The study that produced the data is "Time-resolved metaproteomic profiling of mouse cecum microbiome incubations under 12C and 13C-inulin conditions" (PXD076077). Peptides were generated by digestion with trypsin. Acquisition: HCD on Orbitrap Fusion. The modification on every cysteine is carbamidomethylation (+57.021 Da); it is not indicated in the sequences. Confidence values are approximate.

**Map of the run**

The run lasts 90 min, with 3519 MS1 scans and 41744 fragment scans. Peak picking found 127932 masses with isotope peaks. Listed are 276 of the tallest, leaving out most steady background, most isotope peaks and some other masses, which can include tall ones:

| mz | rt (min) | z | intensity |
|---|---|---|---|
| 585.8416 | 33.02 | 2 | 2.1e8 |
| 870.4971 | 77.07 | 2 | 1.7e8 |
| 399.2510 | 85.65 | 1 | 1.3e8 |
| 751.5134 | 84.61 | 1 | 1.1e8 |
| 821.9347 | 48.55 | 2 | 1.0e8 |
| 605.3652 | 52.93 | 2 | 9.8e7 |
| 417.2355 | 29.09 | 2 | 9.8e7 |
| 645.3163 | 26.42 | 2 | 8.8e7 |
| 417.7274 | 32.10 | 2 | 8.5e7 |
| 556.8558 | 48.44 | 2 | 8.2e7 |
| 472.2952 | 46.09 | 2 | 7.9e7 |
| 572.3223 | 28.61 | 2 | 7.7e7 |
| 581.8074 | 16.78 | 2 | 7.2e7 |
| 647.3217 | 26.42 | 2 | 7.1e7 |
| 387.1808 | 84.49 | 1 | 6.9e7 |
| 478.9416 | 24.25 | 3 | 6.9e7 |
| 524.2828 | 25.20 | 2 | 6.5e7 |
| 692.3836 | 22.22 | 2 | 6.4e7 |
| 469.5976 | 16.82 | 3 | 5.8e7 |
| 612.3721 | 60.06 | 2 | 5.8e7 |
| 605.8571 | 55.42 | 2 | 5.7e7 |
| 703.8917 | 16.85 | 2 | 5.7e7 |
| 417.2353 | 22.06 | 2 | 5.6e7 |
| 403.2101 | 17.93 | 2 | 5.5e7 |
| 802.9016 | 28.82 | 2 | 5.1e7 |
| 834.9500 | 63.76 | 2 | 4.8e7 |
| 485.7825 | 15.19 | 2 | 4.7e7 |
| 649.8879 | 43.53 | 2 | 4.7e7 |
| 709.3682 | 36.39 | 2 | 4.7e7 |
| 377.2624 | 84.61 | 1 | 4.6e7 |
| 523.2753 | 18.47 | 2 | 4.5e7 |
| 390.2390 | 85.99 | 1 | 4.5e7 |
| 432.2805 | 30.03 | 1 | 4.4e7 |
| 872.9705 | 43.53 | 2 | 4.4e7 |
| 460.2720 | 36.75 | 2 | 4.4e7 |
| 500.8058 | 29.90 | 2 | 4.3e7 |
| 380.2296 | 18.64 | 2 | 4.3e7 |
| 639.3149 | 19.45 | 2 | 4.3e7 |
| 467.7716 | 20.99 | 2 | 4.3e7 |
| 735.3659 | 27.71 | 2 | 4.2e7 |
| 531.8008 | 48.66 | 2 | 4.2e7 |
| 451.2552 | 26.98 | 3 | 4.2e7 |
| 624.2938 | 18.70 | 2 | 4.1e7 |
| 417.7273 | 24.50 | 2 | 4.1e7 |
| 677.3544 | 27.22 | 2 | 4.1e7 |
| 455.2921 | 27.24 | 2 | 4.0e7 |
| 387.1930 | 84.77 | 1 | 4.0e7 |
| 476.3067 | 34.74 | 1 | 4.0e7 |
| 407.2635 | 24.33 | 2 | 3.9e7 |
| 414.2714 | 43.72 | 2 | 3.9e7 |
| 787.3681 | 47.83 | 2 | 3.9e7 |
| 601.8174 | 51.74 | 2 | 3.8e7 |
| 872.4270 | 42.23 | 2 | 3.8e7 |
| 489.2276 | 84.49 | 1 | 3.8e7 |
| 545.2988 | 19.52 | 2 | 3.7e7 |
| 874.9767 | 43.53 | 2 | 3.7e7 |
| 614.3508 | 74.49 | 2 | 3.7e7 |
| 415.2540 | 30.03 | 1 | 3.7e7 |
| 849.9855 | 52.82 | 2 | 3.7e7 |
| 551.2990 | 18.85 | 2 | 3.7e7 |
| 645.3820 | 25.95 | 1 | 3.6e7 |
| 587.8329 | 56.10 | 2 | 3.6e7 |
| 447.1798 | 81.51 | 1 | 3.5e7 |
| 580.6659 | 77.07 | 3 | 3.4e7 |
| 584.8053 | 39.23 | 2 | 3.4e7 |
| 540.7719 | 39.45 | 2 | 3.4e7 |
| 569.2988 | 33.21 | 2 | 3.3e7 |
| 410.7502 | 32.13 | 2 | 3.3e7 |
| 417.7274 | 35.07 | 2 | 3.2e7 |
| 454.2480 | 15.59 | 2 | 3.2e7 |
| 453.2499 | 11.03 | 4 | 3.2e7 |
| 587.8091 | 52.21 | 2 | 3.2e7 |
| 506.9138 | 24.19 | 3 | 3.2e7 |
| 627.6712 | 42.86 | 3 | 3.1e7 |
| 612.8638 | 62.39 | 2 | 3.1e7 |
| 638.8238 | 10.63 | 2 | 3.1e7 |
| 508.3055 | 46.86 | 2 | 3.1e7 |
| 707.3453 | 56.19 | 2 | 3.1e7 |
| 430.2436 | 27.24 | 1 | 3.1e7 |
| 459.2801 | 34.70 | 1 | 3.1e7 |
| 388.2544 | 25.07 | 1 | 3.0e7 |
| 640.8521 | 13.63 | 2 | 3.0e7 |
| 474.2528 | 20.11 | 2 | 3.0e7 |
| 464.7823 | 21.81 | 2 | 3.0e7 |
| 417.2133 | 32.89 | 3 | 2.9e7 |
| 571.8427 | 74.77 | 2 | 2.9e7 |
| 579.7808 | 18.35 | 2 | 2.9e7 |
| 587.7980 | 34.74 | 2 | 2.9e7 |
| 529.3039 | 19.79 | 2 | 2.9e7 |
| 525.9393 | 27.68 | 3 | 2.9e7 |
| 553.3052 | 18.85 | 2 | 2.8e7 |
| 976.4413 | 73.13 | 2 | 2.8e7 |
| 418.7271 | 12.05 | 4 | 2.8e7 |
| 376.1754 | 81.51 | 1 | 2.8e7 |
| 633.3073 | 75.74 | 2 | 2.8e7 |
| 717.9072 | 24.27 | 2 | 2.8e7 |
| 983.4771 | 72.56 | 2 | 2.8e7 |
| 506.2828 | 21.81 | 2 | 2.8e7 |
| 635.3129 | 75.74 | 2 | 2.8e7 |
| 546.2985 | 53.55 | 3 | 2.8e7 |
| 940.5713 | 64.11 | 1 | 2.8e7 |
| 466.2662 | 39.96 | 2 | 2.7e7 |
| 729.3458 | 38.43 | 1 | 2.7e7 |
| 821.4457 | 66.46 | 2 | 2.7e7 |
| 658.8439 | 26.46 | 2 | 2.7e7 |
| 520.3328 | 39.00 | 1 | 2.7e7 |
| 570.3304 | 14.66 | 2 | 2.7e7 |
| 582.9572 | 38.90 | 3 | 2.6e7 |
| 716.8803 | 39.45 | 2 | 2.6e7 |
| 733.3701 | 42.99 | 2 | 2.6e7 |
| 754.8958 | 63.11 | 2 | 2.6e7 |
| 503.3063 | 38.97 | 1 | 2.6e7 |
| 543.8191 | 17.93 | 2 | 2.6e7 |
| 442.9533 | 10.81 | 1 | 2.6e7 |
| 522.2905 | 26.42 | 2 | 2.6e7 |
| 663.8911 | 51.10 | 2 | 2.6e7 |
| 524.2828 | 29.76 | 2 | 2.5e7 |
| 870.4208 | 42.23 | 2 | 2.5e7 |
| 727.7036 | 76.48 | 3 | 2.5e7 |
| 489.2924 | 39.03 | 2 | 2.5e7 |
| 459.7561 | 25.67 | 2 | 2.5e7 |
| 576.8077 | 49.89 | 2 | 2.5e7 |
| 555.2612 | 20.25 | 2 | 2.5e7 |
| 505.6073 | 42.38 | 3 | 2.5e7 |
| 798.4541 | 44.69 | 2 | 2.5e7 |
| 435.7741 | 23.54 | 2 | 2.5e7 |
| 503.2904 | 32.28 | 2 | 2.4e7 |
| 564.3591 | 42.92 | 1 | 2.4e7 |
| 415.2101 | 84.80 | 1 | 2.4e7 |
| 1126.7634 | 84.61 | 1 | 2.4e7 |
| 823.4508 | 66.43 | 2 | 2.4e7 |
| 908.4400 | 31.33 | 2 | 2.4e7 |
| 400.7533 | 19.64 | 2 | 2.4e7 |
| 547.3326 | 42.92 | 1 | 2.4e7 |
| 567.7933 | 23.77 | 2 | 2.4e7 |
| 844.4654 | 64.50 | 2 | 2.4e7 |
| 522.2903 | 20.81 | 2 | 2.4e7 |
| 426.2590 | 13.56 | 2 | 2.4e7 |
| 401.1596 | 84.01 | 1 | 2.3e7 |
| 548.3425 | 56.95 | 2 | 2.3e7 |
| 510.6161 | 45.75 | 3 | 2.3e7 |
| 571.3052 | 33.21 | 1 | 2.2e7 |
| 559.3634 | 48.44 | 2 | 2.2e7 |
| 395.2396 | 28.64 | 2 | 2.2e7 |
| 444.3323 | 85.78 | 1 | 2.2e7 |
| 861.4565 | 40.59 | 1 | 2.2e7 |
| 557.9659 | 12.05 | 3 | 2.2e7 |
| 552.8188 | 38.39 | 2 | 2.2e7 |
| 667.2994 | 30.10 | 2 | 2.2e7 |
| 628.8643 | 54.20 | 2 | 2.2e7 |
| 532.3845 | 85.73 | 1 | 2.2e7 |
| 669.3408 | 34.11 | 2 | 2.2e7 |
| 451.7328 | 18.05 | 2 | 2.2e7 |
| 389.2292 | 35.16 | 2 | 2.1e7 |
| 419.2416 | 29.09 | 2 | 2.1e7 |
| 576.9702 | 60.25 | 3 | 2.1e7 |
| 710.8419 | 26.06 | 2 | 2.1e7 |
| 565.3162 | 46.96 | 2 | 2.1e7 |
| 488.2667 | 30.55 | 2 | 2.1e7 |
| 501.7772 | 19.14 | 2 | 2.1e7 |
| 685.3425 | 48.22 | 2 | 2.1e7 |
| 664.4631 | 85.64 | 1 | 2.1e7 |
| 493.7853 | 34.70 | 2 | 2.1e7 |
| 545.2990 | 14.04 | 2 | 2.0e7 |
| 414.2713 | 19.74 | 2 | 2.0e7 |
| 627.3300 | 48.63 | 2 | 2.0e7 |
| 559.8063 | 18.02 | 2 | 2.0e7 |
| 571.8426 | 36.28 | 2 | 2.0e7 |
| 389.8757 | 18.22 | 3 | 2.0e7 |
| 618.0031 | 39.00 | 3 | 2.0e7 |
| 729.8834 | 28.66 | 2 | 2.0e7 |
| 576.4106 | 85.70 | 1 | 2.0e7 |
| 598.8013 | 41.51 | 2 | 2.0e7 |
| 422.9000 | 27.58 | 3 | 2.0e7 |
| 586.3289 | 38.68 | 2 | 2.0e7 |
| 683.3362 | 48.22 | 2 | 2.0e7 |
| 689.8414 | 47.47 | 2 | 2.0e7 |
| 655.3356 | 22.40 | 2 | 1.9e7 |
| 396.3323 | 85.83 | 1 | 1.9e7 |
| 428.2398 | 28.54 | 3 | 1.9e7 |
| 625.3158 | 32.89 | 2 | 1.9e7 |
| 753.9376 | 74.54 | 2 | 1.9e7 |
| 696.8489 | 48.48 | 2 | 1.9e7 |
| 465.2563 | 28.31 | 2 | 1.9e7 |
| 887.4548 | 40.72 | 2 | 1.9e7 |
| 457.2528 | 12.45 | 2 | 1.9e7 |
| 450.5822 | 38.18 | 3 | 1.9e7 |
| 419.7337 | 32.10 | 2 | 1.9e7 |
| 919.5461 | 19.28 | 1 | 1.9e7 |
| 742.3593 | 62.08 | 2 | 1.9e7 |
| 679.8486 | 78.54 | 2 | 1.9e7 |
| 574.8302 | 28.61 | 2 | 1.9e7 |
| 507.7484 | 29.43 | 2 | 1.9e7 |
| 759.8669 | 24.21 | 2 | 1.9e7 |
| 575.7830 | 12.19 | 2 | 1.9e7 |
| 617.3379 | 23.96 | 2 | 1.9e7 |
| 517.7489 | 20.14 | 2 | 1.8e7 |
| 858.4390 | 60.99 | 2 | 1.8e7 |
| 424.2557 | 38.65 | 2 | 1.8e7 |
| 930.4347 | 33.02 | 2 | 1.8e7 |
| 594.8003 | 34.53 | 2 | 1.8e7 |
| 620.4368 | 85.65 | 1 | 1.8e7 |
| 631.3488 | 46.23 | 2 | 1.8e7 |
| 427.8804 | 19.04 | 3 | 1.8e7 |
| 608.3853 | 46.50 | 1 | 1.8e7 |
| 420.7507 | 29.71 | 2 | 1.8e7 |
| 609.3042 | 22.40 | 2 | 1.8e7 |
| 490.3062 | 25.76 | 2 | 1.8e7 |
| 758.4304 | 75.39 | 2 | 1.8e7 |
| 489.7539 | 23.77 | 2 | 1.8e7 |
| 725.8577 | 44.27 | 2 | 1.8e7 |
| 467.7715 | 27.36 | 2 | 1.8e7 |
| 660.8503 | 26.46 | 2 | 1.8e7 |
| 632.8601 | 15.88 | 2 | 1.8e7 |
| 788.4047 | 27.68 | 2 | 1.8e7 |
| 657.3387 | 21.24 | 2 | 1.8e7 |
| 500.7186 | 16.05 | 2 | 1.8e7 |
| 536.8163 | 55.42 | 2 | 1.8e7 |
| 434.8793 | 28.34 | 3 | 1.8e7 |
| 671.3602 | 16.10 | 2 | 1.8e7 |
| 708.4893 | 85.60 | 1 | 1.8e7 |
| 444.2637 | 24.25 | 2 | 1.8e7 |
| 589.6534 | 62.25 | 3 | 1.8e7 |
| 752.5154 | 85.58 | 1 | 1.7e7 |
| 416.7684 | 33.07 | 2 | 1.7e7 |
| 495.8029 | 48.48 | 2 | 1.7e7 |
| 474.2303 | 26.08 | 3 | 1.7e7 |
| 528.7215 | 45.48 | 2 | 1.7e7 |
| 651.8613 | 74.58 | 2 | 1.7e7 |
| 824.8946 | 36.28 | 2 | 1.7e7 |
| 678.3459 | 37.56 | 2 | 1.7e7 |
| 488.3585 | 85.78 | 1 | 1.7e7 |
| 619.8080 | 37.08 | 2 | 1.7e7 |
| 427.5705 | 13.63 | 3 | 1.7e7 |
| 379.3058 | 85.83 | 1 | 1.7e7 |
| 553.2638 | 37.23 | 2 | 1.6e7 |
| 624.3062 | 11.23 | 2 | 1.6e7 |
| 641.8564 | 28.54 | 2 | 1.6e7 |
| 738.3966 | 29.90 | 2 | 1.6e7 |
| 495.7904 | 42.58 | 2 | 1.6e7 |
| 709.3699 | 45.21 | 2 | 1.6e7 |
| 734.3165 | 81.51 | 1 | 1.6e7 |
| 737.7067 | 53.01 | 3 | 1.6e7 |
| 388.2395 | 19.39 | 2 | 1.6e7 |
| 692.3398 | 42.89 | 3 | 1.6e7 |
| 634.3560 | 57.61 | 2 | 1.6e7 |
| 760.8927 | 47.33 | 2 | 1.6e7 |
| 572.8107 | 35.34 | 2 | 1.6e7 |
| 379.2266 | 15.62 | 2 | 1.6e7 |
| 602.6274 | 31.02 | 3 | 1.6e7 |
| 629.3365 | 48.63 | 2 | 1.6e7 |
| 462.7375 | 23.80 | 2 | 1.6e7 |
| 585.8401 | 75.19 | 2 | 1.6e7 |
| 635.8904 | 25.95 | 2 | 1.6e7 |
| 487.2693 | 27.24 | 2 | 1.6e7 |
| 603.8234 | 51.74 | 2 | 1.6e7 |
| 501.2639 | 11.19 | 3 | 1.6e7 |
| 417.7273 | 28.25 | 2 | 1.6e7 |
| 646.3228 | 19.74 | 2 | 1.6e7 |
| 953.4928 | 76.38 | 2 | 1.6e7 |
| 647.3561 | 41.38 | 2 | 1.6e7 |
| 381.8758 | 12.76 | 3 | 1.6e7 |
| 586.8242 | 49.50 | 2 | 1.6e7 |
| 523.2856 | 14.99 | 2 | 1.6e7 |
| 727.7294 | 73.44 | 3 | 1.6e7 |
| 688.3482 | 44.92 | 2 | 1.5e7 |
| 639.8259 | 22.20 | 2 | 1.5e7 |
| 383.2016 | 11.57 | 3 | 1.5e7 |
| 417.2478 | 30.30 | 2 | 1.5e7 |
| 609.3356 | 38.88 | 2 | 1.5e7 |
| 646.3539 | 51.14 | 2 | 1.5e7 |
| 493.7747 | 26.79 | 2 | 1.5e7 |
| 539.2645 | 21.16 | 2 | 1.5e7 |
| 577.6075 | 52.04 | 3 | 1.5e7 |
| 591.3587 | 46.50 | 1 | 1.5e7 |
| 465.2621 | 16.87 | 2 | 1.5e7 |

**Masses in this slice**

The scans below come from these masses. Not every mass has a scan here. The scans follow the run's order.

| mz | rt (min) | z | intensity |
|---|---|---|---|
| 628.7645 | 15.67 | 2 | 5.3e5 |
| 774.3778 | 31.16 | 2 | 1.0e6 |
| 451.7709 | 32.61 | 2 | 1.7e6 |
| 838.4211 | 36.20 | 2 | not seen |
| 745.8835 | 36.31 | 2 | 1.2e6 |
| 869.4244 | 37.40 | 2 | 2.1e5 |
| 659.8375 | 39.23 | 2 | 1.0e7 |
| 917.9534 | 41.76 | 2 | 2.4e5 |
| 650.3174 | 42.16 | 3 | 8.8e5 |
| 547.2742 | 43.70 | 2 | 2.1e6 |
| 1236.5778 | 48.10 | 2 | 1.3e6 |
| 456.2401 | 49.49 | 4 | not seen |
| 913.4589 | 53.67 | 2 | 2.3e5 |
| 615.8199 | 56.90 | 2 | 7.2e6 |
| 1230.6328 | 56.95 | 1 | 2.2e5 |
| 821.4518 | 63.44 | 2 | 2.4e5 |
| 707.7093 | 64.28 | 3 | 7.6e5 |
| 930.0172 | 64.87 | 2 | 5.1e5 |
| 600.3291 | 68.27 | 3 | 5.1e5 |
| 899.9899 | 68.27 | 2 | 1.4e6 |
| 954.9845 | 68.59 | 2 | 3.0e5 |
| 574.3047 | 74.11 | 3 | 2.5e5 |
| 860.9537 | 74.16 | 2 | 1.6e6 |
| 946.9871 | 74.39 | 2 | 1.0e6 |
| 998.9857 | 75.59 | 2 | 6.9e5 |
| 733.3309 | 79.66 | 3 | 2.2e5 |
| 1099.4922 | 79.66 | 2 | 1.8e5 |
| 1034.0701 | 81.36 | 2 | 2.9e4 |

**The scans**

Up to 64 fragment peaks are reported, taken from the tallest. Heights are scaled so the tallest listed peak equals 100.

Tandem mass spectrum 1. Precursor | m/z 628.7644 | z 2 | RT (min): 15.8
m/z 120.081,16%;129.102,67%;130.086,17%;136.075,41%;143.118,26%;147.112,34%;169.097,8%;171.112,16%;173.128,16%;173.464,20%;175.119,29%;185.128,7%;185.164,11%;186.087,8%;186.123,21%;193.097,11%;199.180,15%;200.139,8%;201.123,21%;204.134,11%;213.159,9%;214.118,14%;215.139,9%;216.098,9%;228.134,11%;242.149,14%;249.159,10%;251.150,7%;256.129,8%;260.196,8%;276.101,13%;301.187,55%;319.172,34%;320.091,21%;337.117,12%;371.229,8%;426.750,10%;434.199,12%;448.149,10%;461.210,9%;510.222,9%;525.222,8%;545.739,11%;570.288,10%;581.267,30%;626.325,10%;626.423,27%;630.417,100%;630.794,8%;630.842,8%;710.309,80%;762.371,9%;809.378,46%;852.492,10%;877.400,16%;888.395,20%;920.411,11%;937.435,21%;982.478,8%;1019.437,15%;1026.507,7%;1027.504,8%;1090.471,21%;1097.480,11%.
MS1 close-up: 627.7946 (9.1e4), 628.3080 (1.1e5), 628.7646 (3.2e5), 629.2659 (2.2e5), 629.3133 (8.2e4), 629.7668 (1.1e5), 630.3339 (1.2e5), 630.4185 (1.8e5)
Ions assigned:
- 175.119: y1
- 319.172: y3
- 434.199: y4
- 581.267: y5
- 710.309: y6
- 809.378: y7
- 937.435: y8
- 320.091: b3
- 448.149: b4
- 920.411: y8-NH3
- 120.081: F immonium
Peptide matches:
1. GDM[Oxidation]QVEFDGSR: secure, 99%

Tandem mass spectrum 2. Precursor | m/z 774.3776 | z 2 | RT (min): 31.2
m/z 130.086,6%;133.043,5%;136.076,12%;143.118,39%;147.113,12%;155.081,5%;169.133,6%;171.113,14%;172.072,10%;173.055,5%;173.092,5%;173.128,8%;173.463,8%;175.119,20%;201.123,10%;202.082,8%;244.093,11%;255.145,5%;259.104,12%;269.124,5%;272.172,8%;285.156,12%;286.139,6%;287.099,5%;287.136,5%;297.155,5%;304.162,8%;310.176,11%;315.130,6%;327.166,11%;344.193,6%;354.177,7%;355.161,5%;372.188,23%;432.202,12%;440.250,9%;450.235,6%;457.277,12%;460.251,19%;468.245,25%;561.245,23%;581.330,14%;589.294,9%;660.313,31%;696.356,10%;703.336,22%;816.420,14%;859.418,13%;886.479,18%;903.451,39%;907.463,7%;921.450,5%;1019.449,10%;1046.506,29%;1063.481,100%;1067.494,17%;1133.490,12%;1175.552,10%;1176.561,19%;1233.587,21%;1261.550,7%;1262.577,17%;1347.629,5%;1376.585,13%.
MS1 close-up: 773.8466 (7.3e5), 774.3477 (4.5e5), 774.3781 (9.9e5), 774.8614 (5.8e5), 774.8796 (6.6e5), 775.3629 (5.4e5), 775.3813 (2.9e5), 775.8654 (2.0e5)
Ions assigned:
- 175.119: y1
- 304.162: y2
- 460.251: y4
- 589.294: y5
- 703.336: y6
- 816.420: y7
- 903.451: y8
- 1063.481: y9
- 1176.561: y10
- 1233.587: y11
- 1347.629: y12
- 201.123: b2
- 372.188: b4
- 287.136: y2-NH3
- 297.155: b3-H2O
- 354.177: b4-H2O
- 355.161: b4-NH3
- 468.245: b5-NH3
- 173.128: a2
- 344.193: a4
- 143.118: int(GI-CO)
- 171.113: int(GI)
- 172.072: int(NG)
- 202.082: int(SN)
- 244.093: int(NE)
- 259.104: int(SNG)
- 285.156: int(NGI)
- 286.139: int(EGV)
- 133.043: C(cam) immonium
Peptide matches:
1. LSNGICSLNEGVER: secure, 99%

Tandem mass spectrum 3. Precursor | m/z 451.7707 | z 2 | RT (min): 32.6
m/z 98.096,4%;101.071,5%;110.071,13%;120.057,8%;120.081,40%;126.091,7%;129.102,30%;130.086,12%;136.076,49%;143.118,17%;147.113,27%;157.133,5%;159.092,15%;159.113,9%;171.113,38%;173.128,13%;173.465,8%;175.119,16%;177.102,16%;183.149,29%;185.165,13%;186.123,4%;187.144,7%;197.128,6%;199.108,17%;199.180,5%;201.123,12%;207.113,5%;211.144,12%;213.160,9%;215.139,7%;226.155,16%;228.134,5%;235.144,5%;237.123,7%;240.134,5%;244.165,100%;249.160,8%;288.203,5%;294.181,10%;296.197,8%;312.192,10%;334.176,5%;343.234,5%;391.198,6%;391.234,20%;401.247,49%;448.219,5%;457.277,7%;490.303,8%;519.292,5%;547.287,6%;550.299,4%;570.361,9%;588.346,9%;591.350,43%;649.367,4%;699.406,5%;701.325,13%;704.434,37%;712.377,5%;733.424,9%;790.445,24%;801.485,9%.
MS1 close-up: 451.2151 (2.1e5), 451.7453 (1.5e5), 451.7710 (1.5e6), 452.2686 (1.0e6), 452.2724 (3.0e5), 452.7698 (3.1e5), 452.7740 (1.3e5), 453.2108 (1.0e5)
Ions assigned:
- 147.113: y1
- 294.181: y2
- 391.234: y3
- 490.303: y4
- 591.350: y5
- 801.485: y7
- 401.247: y7²⁺
- 215.139: b2
- 312.192: b3
- 129.102: y1-H2O
- 130.086: y1-NH3
- 197.128: b2-H2O
- 187.144: a2
- 120.081: F immonium
Peptide matches:
1. TLPTVPFK: secure, 99%
Probable second peptide in the scan: LGYLNVPK, charge 2, m/z 452.27; its peaks: b2 171.113, y2 244.165, b3 334.176, y3 343.234, y4 457.277, y5 570.361, y6 733.424, y7 790.445

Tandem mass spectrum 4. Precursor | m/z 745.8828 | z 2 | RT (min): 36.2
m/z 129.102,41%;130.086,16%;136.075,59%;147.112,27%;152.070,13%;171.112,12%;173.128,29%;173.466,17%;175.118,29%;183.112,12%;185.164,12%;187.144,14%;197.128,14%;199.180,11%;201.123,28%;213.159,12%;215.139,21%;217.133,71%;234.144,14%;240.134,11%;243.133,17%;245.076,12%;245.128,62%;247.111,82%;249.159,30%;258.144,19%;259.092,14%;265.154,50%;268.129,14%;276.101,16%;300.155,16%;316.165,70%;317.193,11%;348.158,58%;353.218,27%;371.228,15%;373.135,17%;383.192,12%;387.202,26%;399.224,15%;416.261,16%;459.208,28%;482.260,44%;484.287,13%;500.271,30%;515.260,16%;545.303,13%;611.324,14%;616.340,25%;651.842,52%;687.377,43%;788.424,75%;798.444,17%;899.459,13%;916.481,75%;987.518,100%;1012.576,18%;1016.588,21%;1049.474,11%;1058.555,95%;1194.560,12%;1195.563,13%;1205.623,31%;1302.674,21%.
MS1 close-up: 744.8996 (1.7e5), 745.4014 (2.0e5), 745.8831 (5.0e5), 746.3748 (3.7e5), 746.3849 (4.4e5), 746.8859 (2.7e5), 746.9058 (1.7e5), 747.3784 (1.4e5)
Ions assigned:
- 175.118: y1
- 317.193: y3
- 788.424: y8
- 916.481: y9
- 987.518: y10
- 1058.555: y11
- 1205.623: y12
- 1302.674: y13
- 651.842: y13²⁺
- 899.459: y9-NH3
- 268.129: b3-H2O
- 258.144: a3
- 316.165: int(PFA)
- 387.202: int(PFAA)
- 515.260: int(PFAAQ)
Peptide matches:
1. STPFAAQVAAETAAR: probable, 95%

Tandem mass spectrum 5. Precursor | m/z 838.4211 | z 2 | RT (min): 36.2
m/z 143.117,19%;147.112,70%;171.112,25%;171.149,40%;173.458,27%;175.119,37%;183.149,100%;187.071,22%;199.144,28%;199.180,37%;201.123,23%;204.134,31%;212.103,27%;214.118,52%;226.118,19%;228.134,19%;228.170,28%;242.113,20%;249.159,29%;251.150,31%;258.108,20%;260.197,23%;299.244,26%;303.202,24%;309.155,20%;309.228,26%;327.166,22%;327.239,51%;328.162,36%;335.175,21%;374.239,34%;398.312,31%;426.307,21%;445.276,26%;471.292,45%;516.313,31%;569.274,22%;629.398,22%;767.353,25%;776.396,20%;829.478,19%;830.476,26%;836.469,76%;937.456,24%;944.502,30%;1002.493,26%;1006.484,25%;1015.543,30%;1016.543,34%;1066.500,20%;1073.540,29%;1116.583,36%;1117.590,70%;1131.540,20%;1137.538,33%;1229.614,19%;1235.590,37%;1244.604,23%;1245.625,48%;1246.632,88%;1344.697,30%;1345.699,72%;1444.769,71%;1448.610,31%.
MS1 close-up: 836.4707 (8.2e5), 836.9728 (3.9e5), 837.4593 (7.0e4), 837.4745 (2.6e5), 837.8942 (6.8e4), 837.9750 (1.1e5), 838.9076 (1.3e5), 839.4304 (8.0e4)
Ions assigned:
- 147.112: y1
- 204.134: y2
- 335.175: y3
- 776.396: y7
- 1006.484: y9
- 1235.590: y11
- 214.118: b2
- 328.162: b3
Peptide matches:
1. VNNLTQTELAEQMGK: probable, 90%

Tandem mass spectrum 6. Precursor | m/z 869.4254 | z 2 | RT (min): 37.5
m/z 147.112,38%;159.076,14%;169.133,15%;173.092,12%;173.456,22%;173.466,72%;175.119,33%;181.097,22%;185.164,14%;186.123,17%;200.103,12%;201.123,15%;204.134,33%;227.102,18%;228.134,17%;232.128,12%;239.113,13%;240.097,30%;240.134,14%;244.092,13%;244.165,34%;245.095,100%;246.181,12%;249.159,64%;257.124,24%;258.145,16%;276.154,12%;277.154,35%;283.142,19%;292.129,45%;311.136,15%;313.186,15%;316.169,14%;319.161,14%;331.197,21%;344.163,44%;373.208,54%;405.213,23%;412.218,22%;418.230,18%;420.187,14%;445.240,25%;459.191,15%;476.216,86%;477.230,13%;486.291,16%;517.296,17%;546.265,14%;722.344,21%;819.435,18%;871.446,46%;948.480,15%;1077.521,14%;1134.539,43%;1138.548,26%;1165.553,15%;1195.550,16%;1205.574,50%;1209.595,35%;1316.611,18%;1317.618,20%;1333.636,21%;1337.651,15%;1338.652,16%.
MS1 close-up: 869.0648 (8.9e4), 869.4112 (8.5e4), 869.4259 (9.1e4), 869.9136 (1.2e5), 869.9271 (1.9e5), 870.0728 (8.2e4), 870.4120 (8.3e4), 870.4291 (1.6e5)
Ions assigned:
- 147.112: y1
- 244.165: y2
- 331.197: y3
- 445.240: y4
- 819.435: y7
- 948.480: y8
- 1077.521: y9
- 1134.539: y10
- 1205.574: y11
- 1333.636: y12
- 277.154: b2
- 405.213: b3
- 313.186: y3-H2O
- 1316.611: y12-NH3
- 722.344: y13-H2O²⁺
- 249.159: a2
- 257.124: int(QAG)
- 412.218: int(LNSP)
- 420.187: int(YQQ)
- 1317.618: y12-NH3+i
Peptide matches:
1. IYQQAGEEFNLNSPK: secure, 99%

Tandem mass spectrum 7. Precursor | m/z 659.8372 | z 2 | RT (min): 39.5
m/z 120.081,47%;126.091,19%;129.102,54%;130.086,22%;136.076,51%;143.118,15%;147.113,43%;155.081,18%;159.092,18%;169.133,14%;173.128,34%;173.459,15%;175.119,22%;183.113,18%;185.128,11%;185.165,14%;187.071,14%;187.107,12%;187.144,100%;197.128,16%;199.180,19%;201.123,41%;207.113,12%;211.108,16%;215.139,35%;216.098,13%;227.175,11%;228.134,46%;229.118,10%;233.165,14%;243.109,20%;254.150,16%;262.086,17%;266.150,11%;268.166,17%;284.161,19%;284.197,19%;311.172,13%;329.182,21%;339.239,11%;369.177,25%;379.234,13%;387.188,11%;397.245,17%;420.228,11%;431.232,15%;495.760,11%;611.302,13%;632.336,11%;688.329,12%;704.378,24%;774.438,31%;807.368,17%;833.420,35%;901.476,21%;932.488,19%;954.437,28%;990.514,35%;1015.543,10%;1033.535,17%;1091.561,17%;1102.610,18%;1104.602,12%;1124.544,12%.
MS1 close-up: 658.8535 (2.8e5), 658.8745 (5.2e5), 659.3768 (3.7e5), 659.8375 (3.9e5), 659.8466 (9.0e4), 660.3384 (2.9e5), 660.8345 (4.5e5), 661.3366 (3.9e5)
Ions assigned: none
Peptide matches: no confident match

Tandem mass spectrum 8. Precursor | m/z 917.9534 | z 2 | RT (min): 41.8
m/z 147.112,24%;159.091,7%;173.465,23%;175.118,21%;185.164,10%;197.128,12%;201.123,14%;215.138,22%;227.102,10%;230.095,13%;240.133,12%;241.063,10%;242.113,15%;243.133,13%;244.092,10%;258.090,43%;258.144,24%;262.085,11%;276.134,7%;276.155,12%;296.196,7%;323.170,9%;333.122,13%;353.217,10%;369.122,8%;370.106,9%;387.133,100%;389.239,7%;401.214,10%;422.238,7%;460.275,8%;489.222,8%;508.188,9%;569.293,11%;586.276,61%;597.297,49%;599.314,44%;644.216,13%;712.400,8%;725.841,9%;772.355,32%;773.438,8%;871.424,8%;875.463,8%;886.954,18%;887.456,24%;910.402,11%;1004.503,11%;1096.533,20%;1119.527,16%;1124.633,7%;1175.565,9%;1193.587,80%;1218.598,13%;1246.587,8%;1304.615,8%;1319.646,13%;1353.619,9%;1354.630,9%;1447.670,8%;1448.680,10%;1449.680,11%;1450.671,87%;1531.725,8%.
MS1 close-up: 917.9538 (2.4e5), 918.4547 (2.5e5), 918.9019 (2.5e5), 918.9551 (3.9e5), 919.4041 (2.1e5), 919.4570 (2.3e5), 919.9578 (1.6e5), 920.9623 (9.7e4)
Ions assigned:
- 147.112: y1
- 276.155: y2
- 389.239: y3
- 460.275: y4
- 773.438: y7
- 1124.633: y10
- 262.085: b2
- 333.122: b3
- 1246.587: b11
- 258.144: y2-H2O
- 1218.598: a11
Peptide matches:
1. TCAYTNHTILAEALEK: probable, 90%

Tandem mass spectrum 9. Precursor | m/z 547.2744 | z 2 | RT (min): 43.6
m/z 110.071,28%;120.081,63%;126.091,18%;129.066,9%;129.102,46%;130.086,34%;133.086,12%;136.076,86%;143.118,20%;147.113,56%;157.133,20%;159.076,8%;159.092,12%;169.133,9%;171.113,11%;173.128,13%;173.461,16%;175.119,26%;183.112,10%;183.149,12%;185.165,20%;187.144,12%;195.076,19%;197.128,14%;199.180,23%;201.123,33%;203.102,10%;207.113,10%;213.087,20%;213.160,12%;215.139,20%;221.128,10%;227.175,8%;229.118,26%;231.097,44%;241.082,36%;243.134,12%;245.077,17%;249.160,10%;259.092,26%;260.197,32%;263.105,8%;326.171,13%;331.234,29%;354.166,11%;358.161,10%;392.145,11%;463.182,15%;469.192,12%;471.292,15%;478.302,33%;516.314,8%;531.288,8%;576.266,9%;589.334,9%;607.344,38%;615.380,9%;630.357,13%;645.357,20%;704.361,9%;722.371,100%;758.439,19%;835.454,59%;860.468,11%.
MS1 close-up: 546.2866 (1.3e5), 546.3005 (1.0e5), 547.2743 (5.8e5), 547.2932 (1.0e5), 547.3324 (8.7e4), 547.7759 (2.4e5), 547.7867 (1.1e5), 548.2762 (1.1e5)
Ions assigned:
- 147.113: y1
- 260.197: y2
- 331.234: y3
- 478.302: y4
- 607.344: y5
- 722.371: y6
- 835.454: y7
- 259.092: b2
- 129.102: y1-H2O
- 130.086: y1-NH3
- 589.334: y5-H2O
- 704.361: y6-H2O
- 241.082: b2-H2O
- 354.166: b3-H2O
- 469.192: b4-H2O
- 231.097: a2
- 201.123: int(LD-CO)
- 215.139: int(EL-CO)
- 229.118: int(LD)
- 243.134: int(EL)
- 245.077: int(DE)
- 358.161: int(ELD)
- 392.145: int(DEF)
- 463.182: int(DEFA)
- 120.081: F immonium
Peptide matches:
1. EELDEFALK: secure, 99%

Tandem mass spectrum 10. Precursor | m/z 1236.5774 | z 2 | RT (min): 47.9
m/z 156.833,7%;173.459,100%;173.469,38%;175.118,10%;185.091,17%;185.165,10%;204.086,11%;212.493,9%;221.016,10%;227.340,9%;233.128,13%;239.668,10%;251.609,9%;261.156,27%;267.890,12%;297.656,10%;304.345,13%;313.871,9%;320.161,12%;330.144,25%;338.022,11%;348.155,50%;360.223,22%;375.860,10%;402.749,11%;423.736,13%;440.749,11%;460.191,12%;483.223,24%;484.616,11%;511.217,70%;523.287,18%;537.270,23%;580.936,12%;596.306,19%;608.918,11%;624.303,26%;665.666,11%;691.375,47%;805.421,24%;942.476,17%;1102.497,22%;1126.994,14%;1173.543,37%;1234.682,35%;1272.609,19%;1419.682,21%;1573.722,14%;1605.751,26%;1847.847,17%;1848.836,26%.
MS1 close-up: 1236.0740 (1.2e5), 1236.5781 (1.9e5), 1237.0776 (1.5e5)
Ions assigned:
- 261.156: y2
- 360.223: y3
- 523.287: y4
- 691.375: y6
- 805.421: y7
- 942.476: y8
- 1102.497: y9
- 1173.543: y10
- 1272.609: y11
- 1419.682: y12
- 1605.751: y14
- 1848.836: y16
- 185.091: b2
- 348.155: b3
- 511.217: b4
- 624.303: b5
- 330.144: b3-H2O
- 320.161: a3
- 483.223: a4
- 596.306: a5
- 537.270: int(PYYI)
Peptide matches:
1. SPYYIDQADFVACHNPAYVNK: probable, 90%

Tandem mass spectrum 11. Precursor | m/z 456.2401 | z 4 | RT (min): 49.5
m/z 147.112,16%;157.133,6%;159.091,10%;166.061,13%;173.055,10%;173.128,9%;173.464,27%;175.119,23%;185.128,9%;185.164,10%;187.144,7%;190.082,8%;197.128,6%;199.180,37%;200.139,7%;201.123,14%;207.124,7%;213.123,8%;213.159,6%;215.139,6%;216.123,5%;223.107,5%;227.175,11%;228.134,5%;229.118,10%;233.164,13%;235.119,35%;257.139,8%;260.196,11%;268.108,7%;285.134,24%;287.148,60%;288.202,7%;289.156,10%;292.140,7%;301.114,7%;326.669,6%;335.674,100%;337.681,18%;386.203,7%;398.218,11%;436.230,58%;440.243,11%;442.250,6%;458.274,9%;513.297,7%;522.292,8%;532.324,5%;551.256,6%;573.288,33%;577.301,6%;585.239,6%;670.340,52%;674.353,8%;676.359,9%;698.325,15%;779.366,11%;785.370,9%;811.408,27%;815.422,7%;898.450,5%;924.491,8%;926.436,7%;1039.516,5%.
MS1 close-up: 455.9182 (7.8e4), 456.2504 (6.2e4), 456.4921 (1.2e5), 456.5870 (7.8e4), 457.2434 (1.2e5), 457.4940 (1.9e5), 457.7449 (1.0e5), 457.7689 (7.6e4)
Ions assigned:
- 175.119: y1
- 436.230: y3
- 573.288: y4
- 287.148: y4²⁺
- 670.340: y5
- 335.674: y5²⁺
- 785.370: y6
- 898.450: y7
- 227.175: b2
- 811.408: b7
- 924.491: b8
- 199.180: a2
- 200.139: int(NI-CO)
- 201.123: int(LD-CO)
- 207.124: int(PH-CO)
- 228.134: int(NI)
- 229.118: int(LD)
- 235.119: int(PH)
- 257.139: int(FH-CO)
- 285.134: int(FH)
- 301.114: int(GEN)
- 398.218: int(LFH)
Peptide matches:
1. ILFHGENILDPHFNR: secure, 99%

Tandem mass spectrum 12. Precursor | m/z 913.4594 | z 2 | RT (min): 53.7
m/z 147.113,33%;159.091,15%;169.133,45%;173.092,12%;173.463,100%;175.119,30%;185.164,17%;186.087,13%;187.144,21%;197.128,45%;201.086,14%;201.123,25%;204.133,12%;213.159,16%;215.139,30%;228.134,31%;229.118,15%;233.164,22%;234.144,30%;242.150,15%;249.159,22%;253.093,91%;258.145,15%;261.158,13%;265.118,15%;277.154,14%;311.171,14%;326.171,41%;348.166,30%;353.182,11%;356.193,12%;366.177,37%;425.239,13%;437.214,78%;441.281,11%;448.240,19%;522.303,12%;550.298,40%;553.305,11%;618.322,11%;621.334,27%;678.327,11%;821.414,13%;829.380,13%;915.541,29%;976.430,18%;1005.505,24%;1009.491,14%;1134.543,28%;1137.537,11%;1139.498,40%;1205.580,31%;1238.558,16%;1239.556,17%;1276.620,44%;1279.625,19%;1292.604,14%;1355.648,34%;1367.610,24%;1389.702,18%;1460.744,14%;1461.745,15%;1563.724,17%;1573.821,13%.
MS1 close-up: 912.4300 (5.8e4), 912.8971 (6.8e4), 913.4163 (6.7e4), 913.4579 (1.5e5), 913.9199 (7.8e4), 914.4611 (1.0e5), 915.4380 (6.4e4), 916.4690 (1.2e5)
Ions assigned:
- 147.113: y1
- 234.144: y2
- 448.240: y4
- 1005.505: y9
- 1134.543: y10
- 1205.580: y11
- 1276.620: y12
- 1389.702: y13
- 1460.744: y14
- 1573.821: y15
- 253.093: b2
- 366.177: b3
- 437.214: b4
- 550.298: b5
- 621.334: b6
- 821.414: b8
- 1137.537: b11
- 348.166: b3-H2O
- 522.303: a5
- 1461.745: y14+i
Peptide matches:
1. HDLAIAAEGMQQLVDSK: uncertain, 50%
2. HDLALAAEGMQQLVDSK: uncertain, 50%
I/L variants: identical fragment masses.

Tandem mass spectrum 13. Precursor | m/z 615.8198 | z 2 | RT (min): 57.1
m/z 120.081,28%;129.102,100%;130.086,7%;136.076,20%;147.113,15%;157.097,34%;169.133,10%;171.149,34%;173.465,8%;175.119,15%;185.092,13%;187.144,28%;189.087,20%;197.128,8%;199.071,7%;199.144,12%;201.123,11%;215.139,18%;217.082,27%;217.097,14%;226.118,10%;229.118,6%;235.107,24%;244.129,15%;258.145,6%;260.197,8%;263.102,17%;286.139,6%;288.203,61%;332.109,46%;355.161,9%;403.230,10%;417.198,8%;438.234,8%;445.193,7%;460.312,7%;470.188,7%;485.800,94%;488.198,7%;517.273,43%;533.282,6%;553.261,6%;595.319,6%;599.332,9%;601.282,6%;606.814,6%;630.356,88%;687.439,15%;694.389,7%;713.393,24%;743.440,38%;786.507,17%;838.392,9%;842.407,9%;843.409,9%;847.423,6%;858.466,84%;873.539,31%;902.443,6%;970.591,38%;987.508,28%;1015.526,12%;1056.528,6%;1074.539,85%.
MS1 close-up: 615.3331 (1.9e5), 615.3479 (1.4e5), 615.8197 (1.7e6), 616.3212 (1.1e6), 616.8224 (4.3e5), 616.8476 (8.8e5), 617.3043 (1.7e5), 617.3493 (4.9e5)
Ions assigned:
- 175.119: y1
- 288.203: y2
- 403.230: y3
- 517.273: y4
- 630.356: y5
- 743.440: y6
- 858.466: y7
- 987.508: y8
- 1074.539: y9
- 157.097: b2
- 244.129: b3
- 488.198: b5
- 601.282: b6
- 1056.528: b10
- 226.118: b3-H2O
- 355.161: b4-H2O
- 470.188: b5-H2O
- 129.102: a2
- 606.814: p-H2O²⁺
- 189.087: int(SE-CO)
- 199.071: int(SE-H2O)
- 201.123: int(DI-CO)
- 217.082: int(SE)
- 229.118: int(DI)
- 332.109: int(SED)
- 445.193: int(SEDI)
Peptide matches:
1. GVSEDILNDLR: secure, 99%

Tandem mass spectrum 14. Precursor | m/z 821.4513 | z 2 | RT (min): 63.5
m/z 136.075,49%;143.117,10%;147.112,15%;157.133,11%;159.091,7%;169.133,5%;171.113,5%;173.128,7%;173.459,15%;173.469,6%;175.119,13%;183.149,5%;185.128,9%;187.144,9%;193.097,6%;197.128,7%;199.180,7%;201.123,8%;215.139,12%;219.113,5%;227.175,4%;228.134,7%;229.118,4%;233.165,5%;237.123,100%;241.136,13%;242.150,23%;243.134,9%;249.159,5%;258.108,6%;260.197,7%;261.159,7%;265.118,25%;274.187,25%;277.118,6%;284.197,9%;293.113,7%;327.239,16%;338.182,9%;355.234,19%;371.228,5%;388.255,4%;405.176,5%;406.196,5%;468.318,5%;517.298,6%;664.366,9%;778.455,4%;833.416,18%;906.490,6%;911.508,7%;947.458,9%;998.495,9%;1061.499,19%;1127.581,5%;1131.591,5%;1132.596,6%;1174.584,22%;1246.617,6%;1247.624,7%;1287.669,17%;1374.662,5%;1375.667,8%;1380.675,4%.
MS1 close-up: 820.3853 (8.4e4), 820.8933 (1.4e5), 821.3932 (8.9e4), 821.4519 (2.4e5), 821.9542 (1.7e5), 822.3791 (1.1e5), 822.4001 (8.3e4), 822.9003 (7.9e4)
Ions assigned:
- 175.119: y1
- 274.187: y2
- 833.416: y7
- 947.458: y8
- 1061.499: y9
- 1174.584: y10
- 1287.669: y11
- 185.128: b2
- 242.150: b3
- 355.234: b4
- 468.318: b5
- 157.133: a2
- 327.239: a4
- 284.197: int(IGI)
Peptide matches:
1. AIGIIINNPEFADVR: secure, 99%

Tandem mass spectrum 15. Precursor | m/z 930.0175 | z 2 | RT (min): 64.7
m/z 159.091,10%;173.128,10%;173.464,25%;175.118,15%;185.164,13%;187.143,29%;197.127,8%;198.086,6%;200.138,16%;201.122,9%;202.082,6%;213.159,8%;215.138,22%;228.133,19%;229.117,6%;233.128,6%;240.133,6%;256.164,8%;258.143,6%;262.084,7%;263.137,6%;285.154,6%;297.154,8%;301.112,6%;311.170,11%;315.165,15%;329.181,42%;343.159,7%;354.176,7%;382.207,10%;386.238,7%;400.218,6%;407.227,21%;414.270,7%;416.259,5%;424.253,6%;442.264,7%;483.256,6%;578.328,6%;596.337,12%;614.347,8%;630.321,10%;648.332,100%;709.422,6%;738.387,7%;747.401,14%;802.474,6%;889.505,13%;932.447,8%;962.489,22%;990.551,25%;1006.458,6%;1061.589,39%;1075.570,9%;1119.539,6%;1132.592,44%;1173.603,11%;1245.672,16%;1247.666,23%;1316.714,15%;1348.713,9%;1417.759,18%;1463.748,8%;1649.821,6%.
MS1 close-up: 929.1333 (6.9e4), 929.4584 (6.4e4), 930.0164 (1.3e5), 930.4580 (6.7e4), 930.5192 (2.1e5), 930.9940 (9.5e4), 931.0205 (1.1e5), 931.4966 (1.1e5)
Ions assigned: none
Peptide matches: no confident match

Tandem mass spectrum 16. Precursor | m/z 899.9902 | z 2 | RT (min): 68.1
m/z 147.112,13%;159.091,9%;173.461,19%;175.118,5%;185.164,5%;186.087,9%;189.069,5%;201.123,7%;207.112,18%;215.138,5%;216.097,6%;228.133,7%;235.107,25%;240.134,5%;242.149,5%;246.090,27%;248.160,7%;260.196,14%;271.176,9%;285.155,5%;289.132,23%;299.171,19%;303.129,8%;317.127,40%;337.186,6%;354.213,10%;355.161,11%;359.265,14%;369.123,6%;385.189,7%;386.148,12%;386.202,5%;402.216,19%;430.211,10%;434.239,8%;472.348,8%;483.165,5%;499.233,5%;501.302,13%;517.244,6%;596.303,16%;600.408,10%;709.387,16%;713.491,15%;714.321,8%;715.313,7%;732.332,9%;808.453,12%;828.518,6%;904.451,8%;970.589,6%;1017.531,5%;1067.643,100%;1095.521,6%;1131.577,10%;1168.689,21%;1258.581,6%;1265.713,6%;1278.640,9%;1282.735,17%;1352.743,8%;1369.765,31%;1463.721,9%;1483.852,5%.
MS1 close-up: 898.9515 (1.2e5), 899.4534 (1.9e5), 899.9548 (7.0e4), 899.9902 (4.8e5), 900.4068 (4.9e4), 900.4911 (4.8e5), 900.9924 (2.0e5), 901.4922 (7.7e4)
Ions assigned:
- 147.112: y1
- 260.196: y2
- 359.265: y3
- 472.348: y4
- 600.408: y6
- 713.491: y7
- 828.518: y8
- 970.589: y10
- 1067.643: y11
- 1168.689: y12
- 1282.735: y13
- 1369.765: y14
- 189.069: b2
- 246.090: b3
- 317.127: b4
- 430.211: b5
- 517.244: b6
- 732.332: b8
- 1265.713: y13-NH3
- 1352.743: y14-NH3
- 499.233: b6-H2O
- 714.321: b8-H2O
- 715.313: b8-NH3
- 289.132: a4
- 402.216: a5
- 186.087: int(GGA)
- 201.123: int(LS)
- 216.097: int(NT)
- 240.134: int(PAA)
- 242.149: int(GAL)
- 299.171: int(GGAL)
- 303.129: int(SNT)
- 355.161: int(PAAD)
- 386.202: int(ALSN)
Peptide matches:
1. MGGALSNTPAADLGAIVIK: secure, 99%
Probable second peptide in the scan: YAVGQFNINNLEWTK, charge 2, m/z 898.95; its peaks: b2 235.107, y2 248.160, y3 434.239, y7 904.451, y8 1017.531, y9 1131.577, y10 1278.640, y12 1463.721

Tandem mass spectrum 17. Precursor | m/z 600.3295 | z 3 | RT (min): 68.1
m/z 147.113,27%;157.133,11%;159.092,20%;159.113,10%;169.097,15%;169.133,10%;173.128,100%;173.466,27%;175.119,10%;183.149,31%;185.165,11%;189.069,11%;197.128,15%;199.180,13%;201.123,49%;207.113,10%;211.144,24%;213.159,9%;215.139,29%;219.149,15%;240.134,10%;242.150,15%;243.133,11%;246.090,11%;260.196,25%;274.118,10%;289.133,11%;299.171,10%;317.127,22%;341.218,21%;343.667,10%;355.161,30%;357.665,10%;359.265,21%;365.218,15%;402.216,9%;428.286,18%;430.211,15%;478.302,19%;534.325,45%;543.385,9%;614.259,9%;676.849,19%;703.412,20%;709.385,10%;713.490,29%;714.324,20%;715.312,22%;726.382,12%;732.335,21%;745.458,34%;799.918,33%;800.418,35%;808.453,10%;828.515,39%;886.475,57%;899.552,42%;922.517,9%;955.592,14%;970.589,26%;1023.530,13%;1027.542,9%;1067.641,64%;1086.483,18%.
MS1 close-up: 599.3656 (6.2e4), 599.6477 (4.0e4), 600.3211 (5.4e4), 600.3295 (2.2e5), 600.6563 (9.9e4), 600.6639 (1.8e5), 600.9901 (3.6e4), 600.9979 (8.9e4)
Same neutral mass as scan 16, in a different charge state and at about the same time. Shared peaks include that scan's b8, y1, y2, y3, y7, y8, y10 and y11.
Ions assigned:
- 147.113: y1
- 260.196: y2
- 359.265: y3
- 543.385: y5
- 713.490: y7
- 828.515: y8
- 899.552: y9
- 970.589: y10
- 1067.641: y11
- 534.325: y11²⁺
- 189.069: b2
- 246.090: b3
- 317.127: b4
- 430.211: b5
- 732.335: b8
- 1086.483: b12
- 614.259: b7-NH3
- 714.324: b8-H2O
- 715.312: b8-NH3
- 289.133: a4
- 402.216: a5
- 240.134: int(PAA)
- 242.150: int(GAL)
- 299.171: int(GGAL)
- 341.218: int(GAIV)
- 355.161: int(PAAD)
Peptide matches:
1. MGGALSNTPAADLGAIVIK: secure, 99%

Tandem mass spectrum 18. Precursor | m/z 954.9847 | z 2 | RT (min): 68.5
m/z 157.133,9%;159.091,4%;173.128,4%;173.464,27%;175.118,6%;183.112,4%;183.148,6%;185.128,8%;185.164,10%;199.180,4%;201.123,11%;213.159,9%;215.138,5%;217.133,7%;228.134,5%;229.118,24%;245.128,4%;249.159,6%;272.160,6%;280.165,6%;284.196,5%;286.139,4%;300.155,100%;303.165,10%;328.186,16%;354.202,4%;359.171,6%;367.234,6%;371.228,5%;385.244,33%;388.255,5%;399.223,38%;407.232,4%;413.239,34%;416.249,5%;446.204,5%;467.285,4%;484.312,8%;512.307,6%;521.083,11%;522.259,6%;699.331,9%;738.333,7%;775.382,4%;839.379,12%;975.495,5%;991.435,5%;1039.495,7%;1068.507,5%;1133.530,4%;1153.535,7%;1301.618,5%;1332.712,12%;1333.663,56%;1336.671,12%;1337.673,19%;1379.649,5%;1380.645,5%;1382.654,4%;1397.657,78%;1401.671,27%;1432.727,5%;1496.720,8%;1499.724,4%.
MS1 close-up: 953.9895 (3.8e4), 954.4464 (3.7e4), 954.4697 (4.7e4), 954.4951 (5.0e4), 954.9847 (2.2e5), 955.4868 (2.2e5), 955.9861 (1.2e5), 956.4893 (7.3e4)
Ions assigned:
- 407.232: y3
- 522.259: y4
- 738.333: y6
- 839.379: y7
- 1039.495: y9
- 1153.535: y10
- 1397.657: y12
- 699.331: y12²⁺
- 1496.720: y13
- 229.118: b2
- 300.155: b3
- 413.239: b4
- 512.307: b5
- 775.382: y7-CH4SO
- 975.495: y9-CH4SO
- 1333.663: y12-CH4SO
- 1379.649: y12-H2O
- 1432.727: y13-CH4SO
- 201.123: a2
- 272.160: a3
- 385.244: a4
- 484.312: a5
- 157.133: int(AI-CO)
- 185.128: int(AI)
- 185.164: int(IV-CO)
- 213.159: int(IV)
- 215.138: int(LT)
- 217.133: int(PF-CO)
- 245.128: int(PF)
- 284.196: int(AIV)
- 359.171: int(PFN)
- 399.223: int(DAIV)
- 446.204: int(PFNS)
- 1380.645: y12-H2O+i
Peptide matches:
1. LDAIVPFNSLTSEDM[Oxidation]LK: secure, 99%

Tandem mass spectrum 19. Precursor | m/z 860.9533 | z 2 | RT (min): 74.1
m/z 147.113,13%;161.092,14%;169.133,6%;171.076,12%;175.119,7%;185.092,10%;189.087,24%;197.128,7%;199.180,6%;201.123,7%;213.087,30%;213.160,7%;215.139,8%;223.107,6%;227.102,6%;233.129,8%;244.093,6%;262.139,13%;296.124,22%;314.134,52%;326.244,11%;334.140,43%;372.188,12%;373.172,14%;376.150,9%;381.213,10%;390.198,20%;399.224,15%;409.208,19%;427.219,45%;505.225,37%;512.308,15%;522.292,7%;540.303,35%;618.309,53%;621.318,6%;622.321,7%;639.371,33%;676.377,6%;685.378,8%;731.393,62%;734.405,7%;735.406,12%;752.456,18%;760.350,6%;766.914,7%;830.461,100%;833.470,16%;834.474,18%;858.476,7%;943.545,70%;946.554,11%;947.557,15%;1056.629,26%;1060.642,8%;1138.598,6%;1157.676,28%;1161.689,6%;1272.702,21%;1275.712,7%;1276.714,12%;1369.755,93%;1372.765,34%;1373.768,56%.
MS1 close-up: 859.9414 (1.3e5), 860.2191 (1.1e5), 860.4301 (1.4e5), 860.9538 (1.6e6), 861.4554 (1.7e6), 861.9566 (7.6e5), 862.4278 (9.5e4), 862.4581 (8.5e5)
Ions assigned:
- 147.113: y1
- 262.139: y2
- 390.198: y3
- 505.225: y4
- 618.309: y5
- 731.393: y6
- 830.461: y7
- 943.545: y8
- 1056.629: y9
- 1157.676: y10
- 1272.702: y11
- 1369.755: y12
- 685.378: y12²⁺
- 766.914: y13²⁺
- 189.087: b2
- 372.188: y3-H2O
- 373.172: y3-NH3
- 676.377: y12-H2O²⁺
- 171.076: b2-H2O
- 334.140: b3-H2O
- 760.350: b7-H2O
- 161.092: a2
- 185.092: int(PD-CO)
- 197.128: int(TL-H2O)
- 213.087: int(PD)
- 213.160: int(IV)
- 215.139: int(TL)
- 244.093: int(DQ)
- 296.124: int(PDT-H2O)
- 314.134: int(PDT)
- 326.244: int(LIV)
- 376.150: int(YPD)
- 427.219: int(PDTL)
- 540.303: int(PDTLI)
- 639.371: int(PDTLIV)
Peptide matches:
1. TSYPDTLIVILDQDK: secure, 99%

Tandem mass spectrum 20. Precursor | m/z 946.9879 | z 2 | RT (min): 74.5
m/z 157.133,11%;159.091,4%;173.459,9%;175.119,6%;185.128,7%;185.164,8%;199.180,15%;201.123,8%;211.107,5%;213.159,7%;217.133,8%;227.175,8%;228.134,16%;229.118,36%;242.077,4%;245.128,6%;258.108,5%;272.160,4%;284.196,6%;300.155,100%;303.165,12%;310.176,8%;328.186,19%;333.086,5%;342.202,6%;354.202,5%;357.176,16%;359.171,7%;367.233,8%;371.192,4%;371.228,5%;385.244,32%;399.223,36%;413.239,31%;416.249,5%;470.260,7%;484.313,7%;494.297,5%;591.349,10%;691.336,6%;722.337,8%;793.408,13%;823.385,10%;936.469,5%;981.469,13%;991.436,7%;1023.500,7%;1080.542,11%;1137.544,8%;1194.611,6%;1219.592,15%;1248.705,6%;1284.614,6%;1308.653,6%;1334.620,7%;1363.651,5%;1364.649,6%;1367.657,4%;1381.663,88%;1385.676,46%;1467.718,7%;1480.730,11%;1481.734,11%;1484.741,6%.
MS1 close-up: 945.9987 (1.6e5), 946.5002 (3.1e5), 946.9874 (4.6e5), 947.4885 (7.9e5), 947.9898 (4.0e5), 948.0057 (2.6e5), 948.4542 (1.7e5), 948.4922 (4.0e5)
Compared with scan 18, this peptide measures about 15.99 Da lighter. Shared peaks include that scan's b2, b3 and b4. Shifted by that mass: that scan's y6 to 722.337, y7 to 823.385, y9 to 1023.500, y10 to 1137.544, y12 to 1381.663.
Ions assigned:
- 722.337: y6
- 823.385: y7
- 936.469: y8
- 1023.500: y9
- 1137.544: y10
- 1284.614: y11
- 1381.663: y12
- 691.336: y12²⁺
- 1480.730: y13
- 229.118: b2
- 300.155: b3
- 413.239: b4
- 1363.651: y12-H2O
- 1364.649: y12-NH3
- 211.107: b2-H2O
- 494.297: b5-H2O
- 591.349: b6-H2O
- 201.123: a2
- 272.160: a3
- 385.244: a4
- 157.133: int(AI-CO)
- 185.128: int(AI)
- 185.164: int(IV-CO)
- 213.159: int(IV)
- 217.133: int(PF-CO)
- 245.128: int(PF)
- 284.196: int(AIV)
- 359.171: int(PFN)
- 399.223: int(DAIV)
- 1481.734: y13+i
Peptide matches:
1. LDAIVPFNSLTSEDMLK: secure, 99%

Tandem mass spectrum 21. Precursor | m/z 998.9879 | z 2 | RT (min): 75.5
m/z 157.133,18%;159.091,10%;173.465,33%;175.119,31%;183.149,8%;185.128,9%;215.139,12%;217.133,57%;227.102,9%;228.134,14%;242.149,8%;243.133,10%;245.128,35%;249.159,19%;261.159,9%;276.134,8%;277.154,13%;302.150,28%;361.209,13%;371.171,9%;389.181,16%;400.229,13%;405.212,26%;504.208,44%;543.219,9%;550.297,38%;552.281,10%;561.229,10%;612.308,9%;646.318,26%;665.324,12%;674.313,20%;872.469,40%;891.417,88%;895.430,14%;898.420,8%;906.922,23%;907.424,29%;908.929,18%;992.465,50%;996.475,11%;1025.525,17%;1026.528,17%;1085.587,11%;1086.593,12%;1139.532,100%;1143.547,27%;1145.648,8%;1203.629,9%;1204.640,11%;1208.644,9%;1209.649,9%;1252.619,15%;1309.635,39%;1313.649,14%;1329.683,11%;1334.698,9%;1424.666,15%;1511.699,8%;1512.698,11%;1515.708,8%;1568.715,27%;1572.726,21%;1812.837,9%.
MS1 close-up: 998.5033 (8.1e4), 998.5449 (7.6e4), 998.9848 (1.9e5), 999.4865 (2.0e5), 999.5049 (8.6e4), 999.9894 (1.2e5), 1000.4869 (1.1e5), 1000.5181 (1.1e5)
Ions assigned:
- 175.119: y1
- 550.297: y4
- 665.324: y5
- 891.417: y7
- 992.465: y8
- 1139.532: y9
- 1252.619: y10
- 1309.635: y11
- 1424.666: y12
- 1511.699: y13
- 1568.715: y14
- 1812.837: y16
- 906.922: y16²⁺
- 185.128: b2
- 646.318: y11-H2O²⁺
- 157.133: a2
- 217.133: int(PF-CO)
- 227.102: int(PE)
- 245.128: int(PF)
- 261.159: int(IF)
- 302.150: int(PFG)
- 389.181: int(PFGS)
- 504.208: int(PFGSD)
- 561.229: int(PFGSDG)
- 907.424: y16²⁺+i
- 1512.698: y13+i
Peptide matches:
1. AIPFGSDGIFTPEDFVER: secure, 99%
Probable second peptide in the scan: YLQFIENTLPEELSGIK, charge 2, m/z 997.53; its peaks: b2 277.154, b3 405.212, b4 552.281, y8 872.469, y10 1086.593, y12 1329.683

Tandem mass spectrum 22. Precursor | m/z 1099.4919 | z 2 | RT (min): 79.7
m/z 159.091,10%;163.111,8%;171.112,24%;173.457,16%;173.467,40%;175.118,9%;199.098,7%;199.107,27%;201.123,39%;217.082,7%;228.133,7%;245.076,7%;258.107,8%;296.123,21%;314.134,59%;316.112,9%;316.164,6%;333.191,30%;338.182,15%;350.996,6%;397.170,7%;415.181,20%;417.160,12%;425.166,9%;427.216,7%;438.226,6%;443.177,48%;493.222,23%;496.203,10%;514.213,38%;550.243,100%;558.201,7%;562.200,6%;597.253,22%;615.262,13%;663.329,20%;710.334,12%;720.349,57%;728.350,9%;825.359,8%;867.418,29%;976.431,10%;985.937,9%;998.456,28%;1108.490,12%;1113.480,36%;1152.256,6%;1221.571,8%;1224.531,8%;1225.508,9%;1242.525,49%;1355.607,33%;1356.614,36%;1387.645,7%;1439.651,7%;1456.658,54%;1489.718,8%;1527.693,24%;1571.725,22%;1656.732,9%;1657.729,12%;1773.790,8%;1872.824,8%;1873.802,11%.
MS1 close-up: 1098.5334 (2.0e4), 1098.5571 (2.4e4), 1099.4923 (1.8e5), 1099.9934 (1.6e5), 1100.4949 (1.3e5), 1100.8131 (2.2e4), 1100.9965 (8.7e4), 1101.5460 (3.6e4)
Ions assigned:
- 333.191: y2
- 493.222: y3
- 550.243: y4
- 663.329: y5
- 720.349: y6
- 867.418: y7
- 998.456: y8
- 1113.480: y9
- 1242.525: y10
- 1355.607: y11
- 1456.658: y12
- 1527.693: y13
- 1656.732: y14
- 1872.824: y16
- 427.216: b4
- 316.164: y2-NH3
- 1225.508: y10-NH3
- 976.431: y17-H2O²⁺
- 825.359: b8-H2O
- 201.123: a2
- 171.112: int(GI)
- 199.107: int(PT)
- 217.082: int(TD)
- 228.133: int(GIG)
- 245.076: int(DE)
- 296.123: int(PTD-H2O)
- 314.134: int(PTD)
- 316.112: int(DEA)
- 417.160: int(TDEA)
- 443.177: int(PTDE)
- 514.213: int(PTDEA)
- 615.262: int(PTDEAT)
- 159.091: W immonium
- 1356.614: y11+i
- 1657.729: y14+i
Peptide matches:
1. DIPTDEATLEDMFGIGCWK: secure, 99%

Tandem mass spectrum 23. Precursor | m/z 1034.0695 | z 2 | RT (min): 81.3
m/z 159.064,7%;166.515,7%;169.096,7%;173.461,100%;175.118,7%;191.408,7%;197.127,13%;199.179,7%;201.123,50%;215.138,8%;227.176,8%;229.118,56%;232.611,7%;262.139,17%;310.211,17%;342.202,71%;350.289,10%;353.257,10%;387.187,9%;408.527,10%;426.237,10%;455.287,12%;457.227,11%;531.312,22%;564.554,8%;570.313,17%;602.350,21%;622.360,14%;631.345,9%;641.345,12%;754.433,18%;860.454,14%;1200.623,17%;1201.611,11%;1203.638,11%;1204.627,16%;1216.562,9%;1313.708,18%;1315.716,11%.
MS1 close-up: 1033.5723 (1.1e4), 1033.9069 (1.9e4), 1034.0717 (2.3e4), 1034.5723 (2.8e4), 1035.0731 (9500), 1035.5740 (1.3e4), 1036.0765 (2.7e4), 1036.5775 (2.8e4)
Ions assigned:
- 262.139: y2
- 531.312: y5
- 602.350: y6
- 1200.623: y11
- 1313.708: y12
- 229.118: b2
- 342.202: b3
- 455.287: b4
- 570.313: b5
- 754.433: b7
- 201.123: a2
- 199.179: int(LL-CO)
- 227.176: int(LL)
Peptide matches:
1. DLLLDLALNNLQEAGLVDK: secure, 99%

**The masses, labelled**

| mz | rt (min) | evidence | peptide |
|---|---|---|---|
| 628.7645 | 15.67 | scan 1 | GDM[Oxidation]QVEFDGSR |
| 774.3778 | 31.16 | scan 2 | LSNGICSLNEGVER |
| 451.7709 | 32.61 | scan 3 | TLPTVPFK |
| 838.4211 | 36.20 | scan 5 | VNNLTQTELAEQMGK |
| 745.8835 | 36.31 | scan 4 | STPFAAQVAAETAAR |
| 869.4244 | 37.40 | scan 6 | IYQQAGEEFNLNSPK |
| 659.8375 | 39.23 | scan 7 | unknown |
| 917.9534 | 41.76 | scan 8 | TCAYTNHTILAEALEK |
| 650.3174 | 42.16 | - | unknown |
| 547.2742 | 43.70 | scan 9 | EELDEFALK |
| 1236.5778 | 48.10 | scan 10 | SPYYIDQADFVACHNPAYVNK |
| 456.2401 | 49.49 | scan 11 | ILFHGENILDPHFNR |
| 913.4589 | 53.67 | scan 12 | HDLAIAAEGMQQLVDSK (I or L uncertain) |
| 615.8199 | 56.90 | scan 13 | GVSEDILNDLR |
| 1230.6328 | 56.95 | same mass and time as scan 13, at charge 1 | GVSEDILNDLR |
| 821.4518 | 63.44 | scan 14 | AIGIIINNPEFADVR |
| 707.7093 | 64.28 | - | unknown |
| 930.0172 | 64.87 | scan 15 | unknown |
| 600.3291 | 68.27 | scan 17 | MGGALSNTPAADLGAIVIK |
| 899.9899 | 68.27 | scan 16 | MGGALSNTPAADLGAIVIK |
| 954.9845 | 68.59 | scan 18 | LDAIVPFNSLTSEDM[Oxidation]LK |
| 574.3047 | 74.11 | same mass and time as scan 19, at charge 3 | TSYPDTLIVILDQDK |
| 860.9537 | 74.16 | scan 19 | TSYPDTLIVILDQDK |
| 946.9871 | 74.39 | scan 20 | LDAIVPFNSLTSEDMLK |
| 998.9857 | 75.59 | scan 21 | AIPFGSDGIFTPEDFVER |
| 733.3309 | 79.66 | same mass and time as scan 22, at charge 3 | DIPTDEATLEDMFGIGCWK |
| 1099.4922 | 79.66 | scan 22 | DIPTDEATLEDMFGIGCWK |
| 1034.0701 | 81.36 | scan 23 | DLLLDLALNNLQEAGLVDK |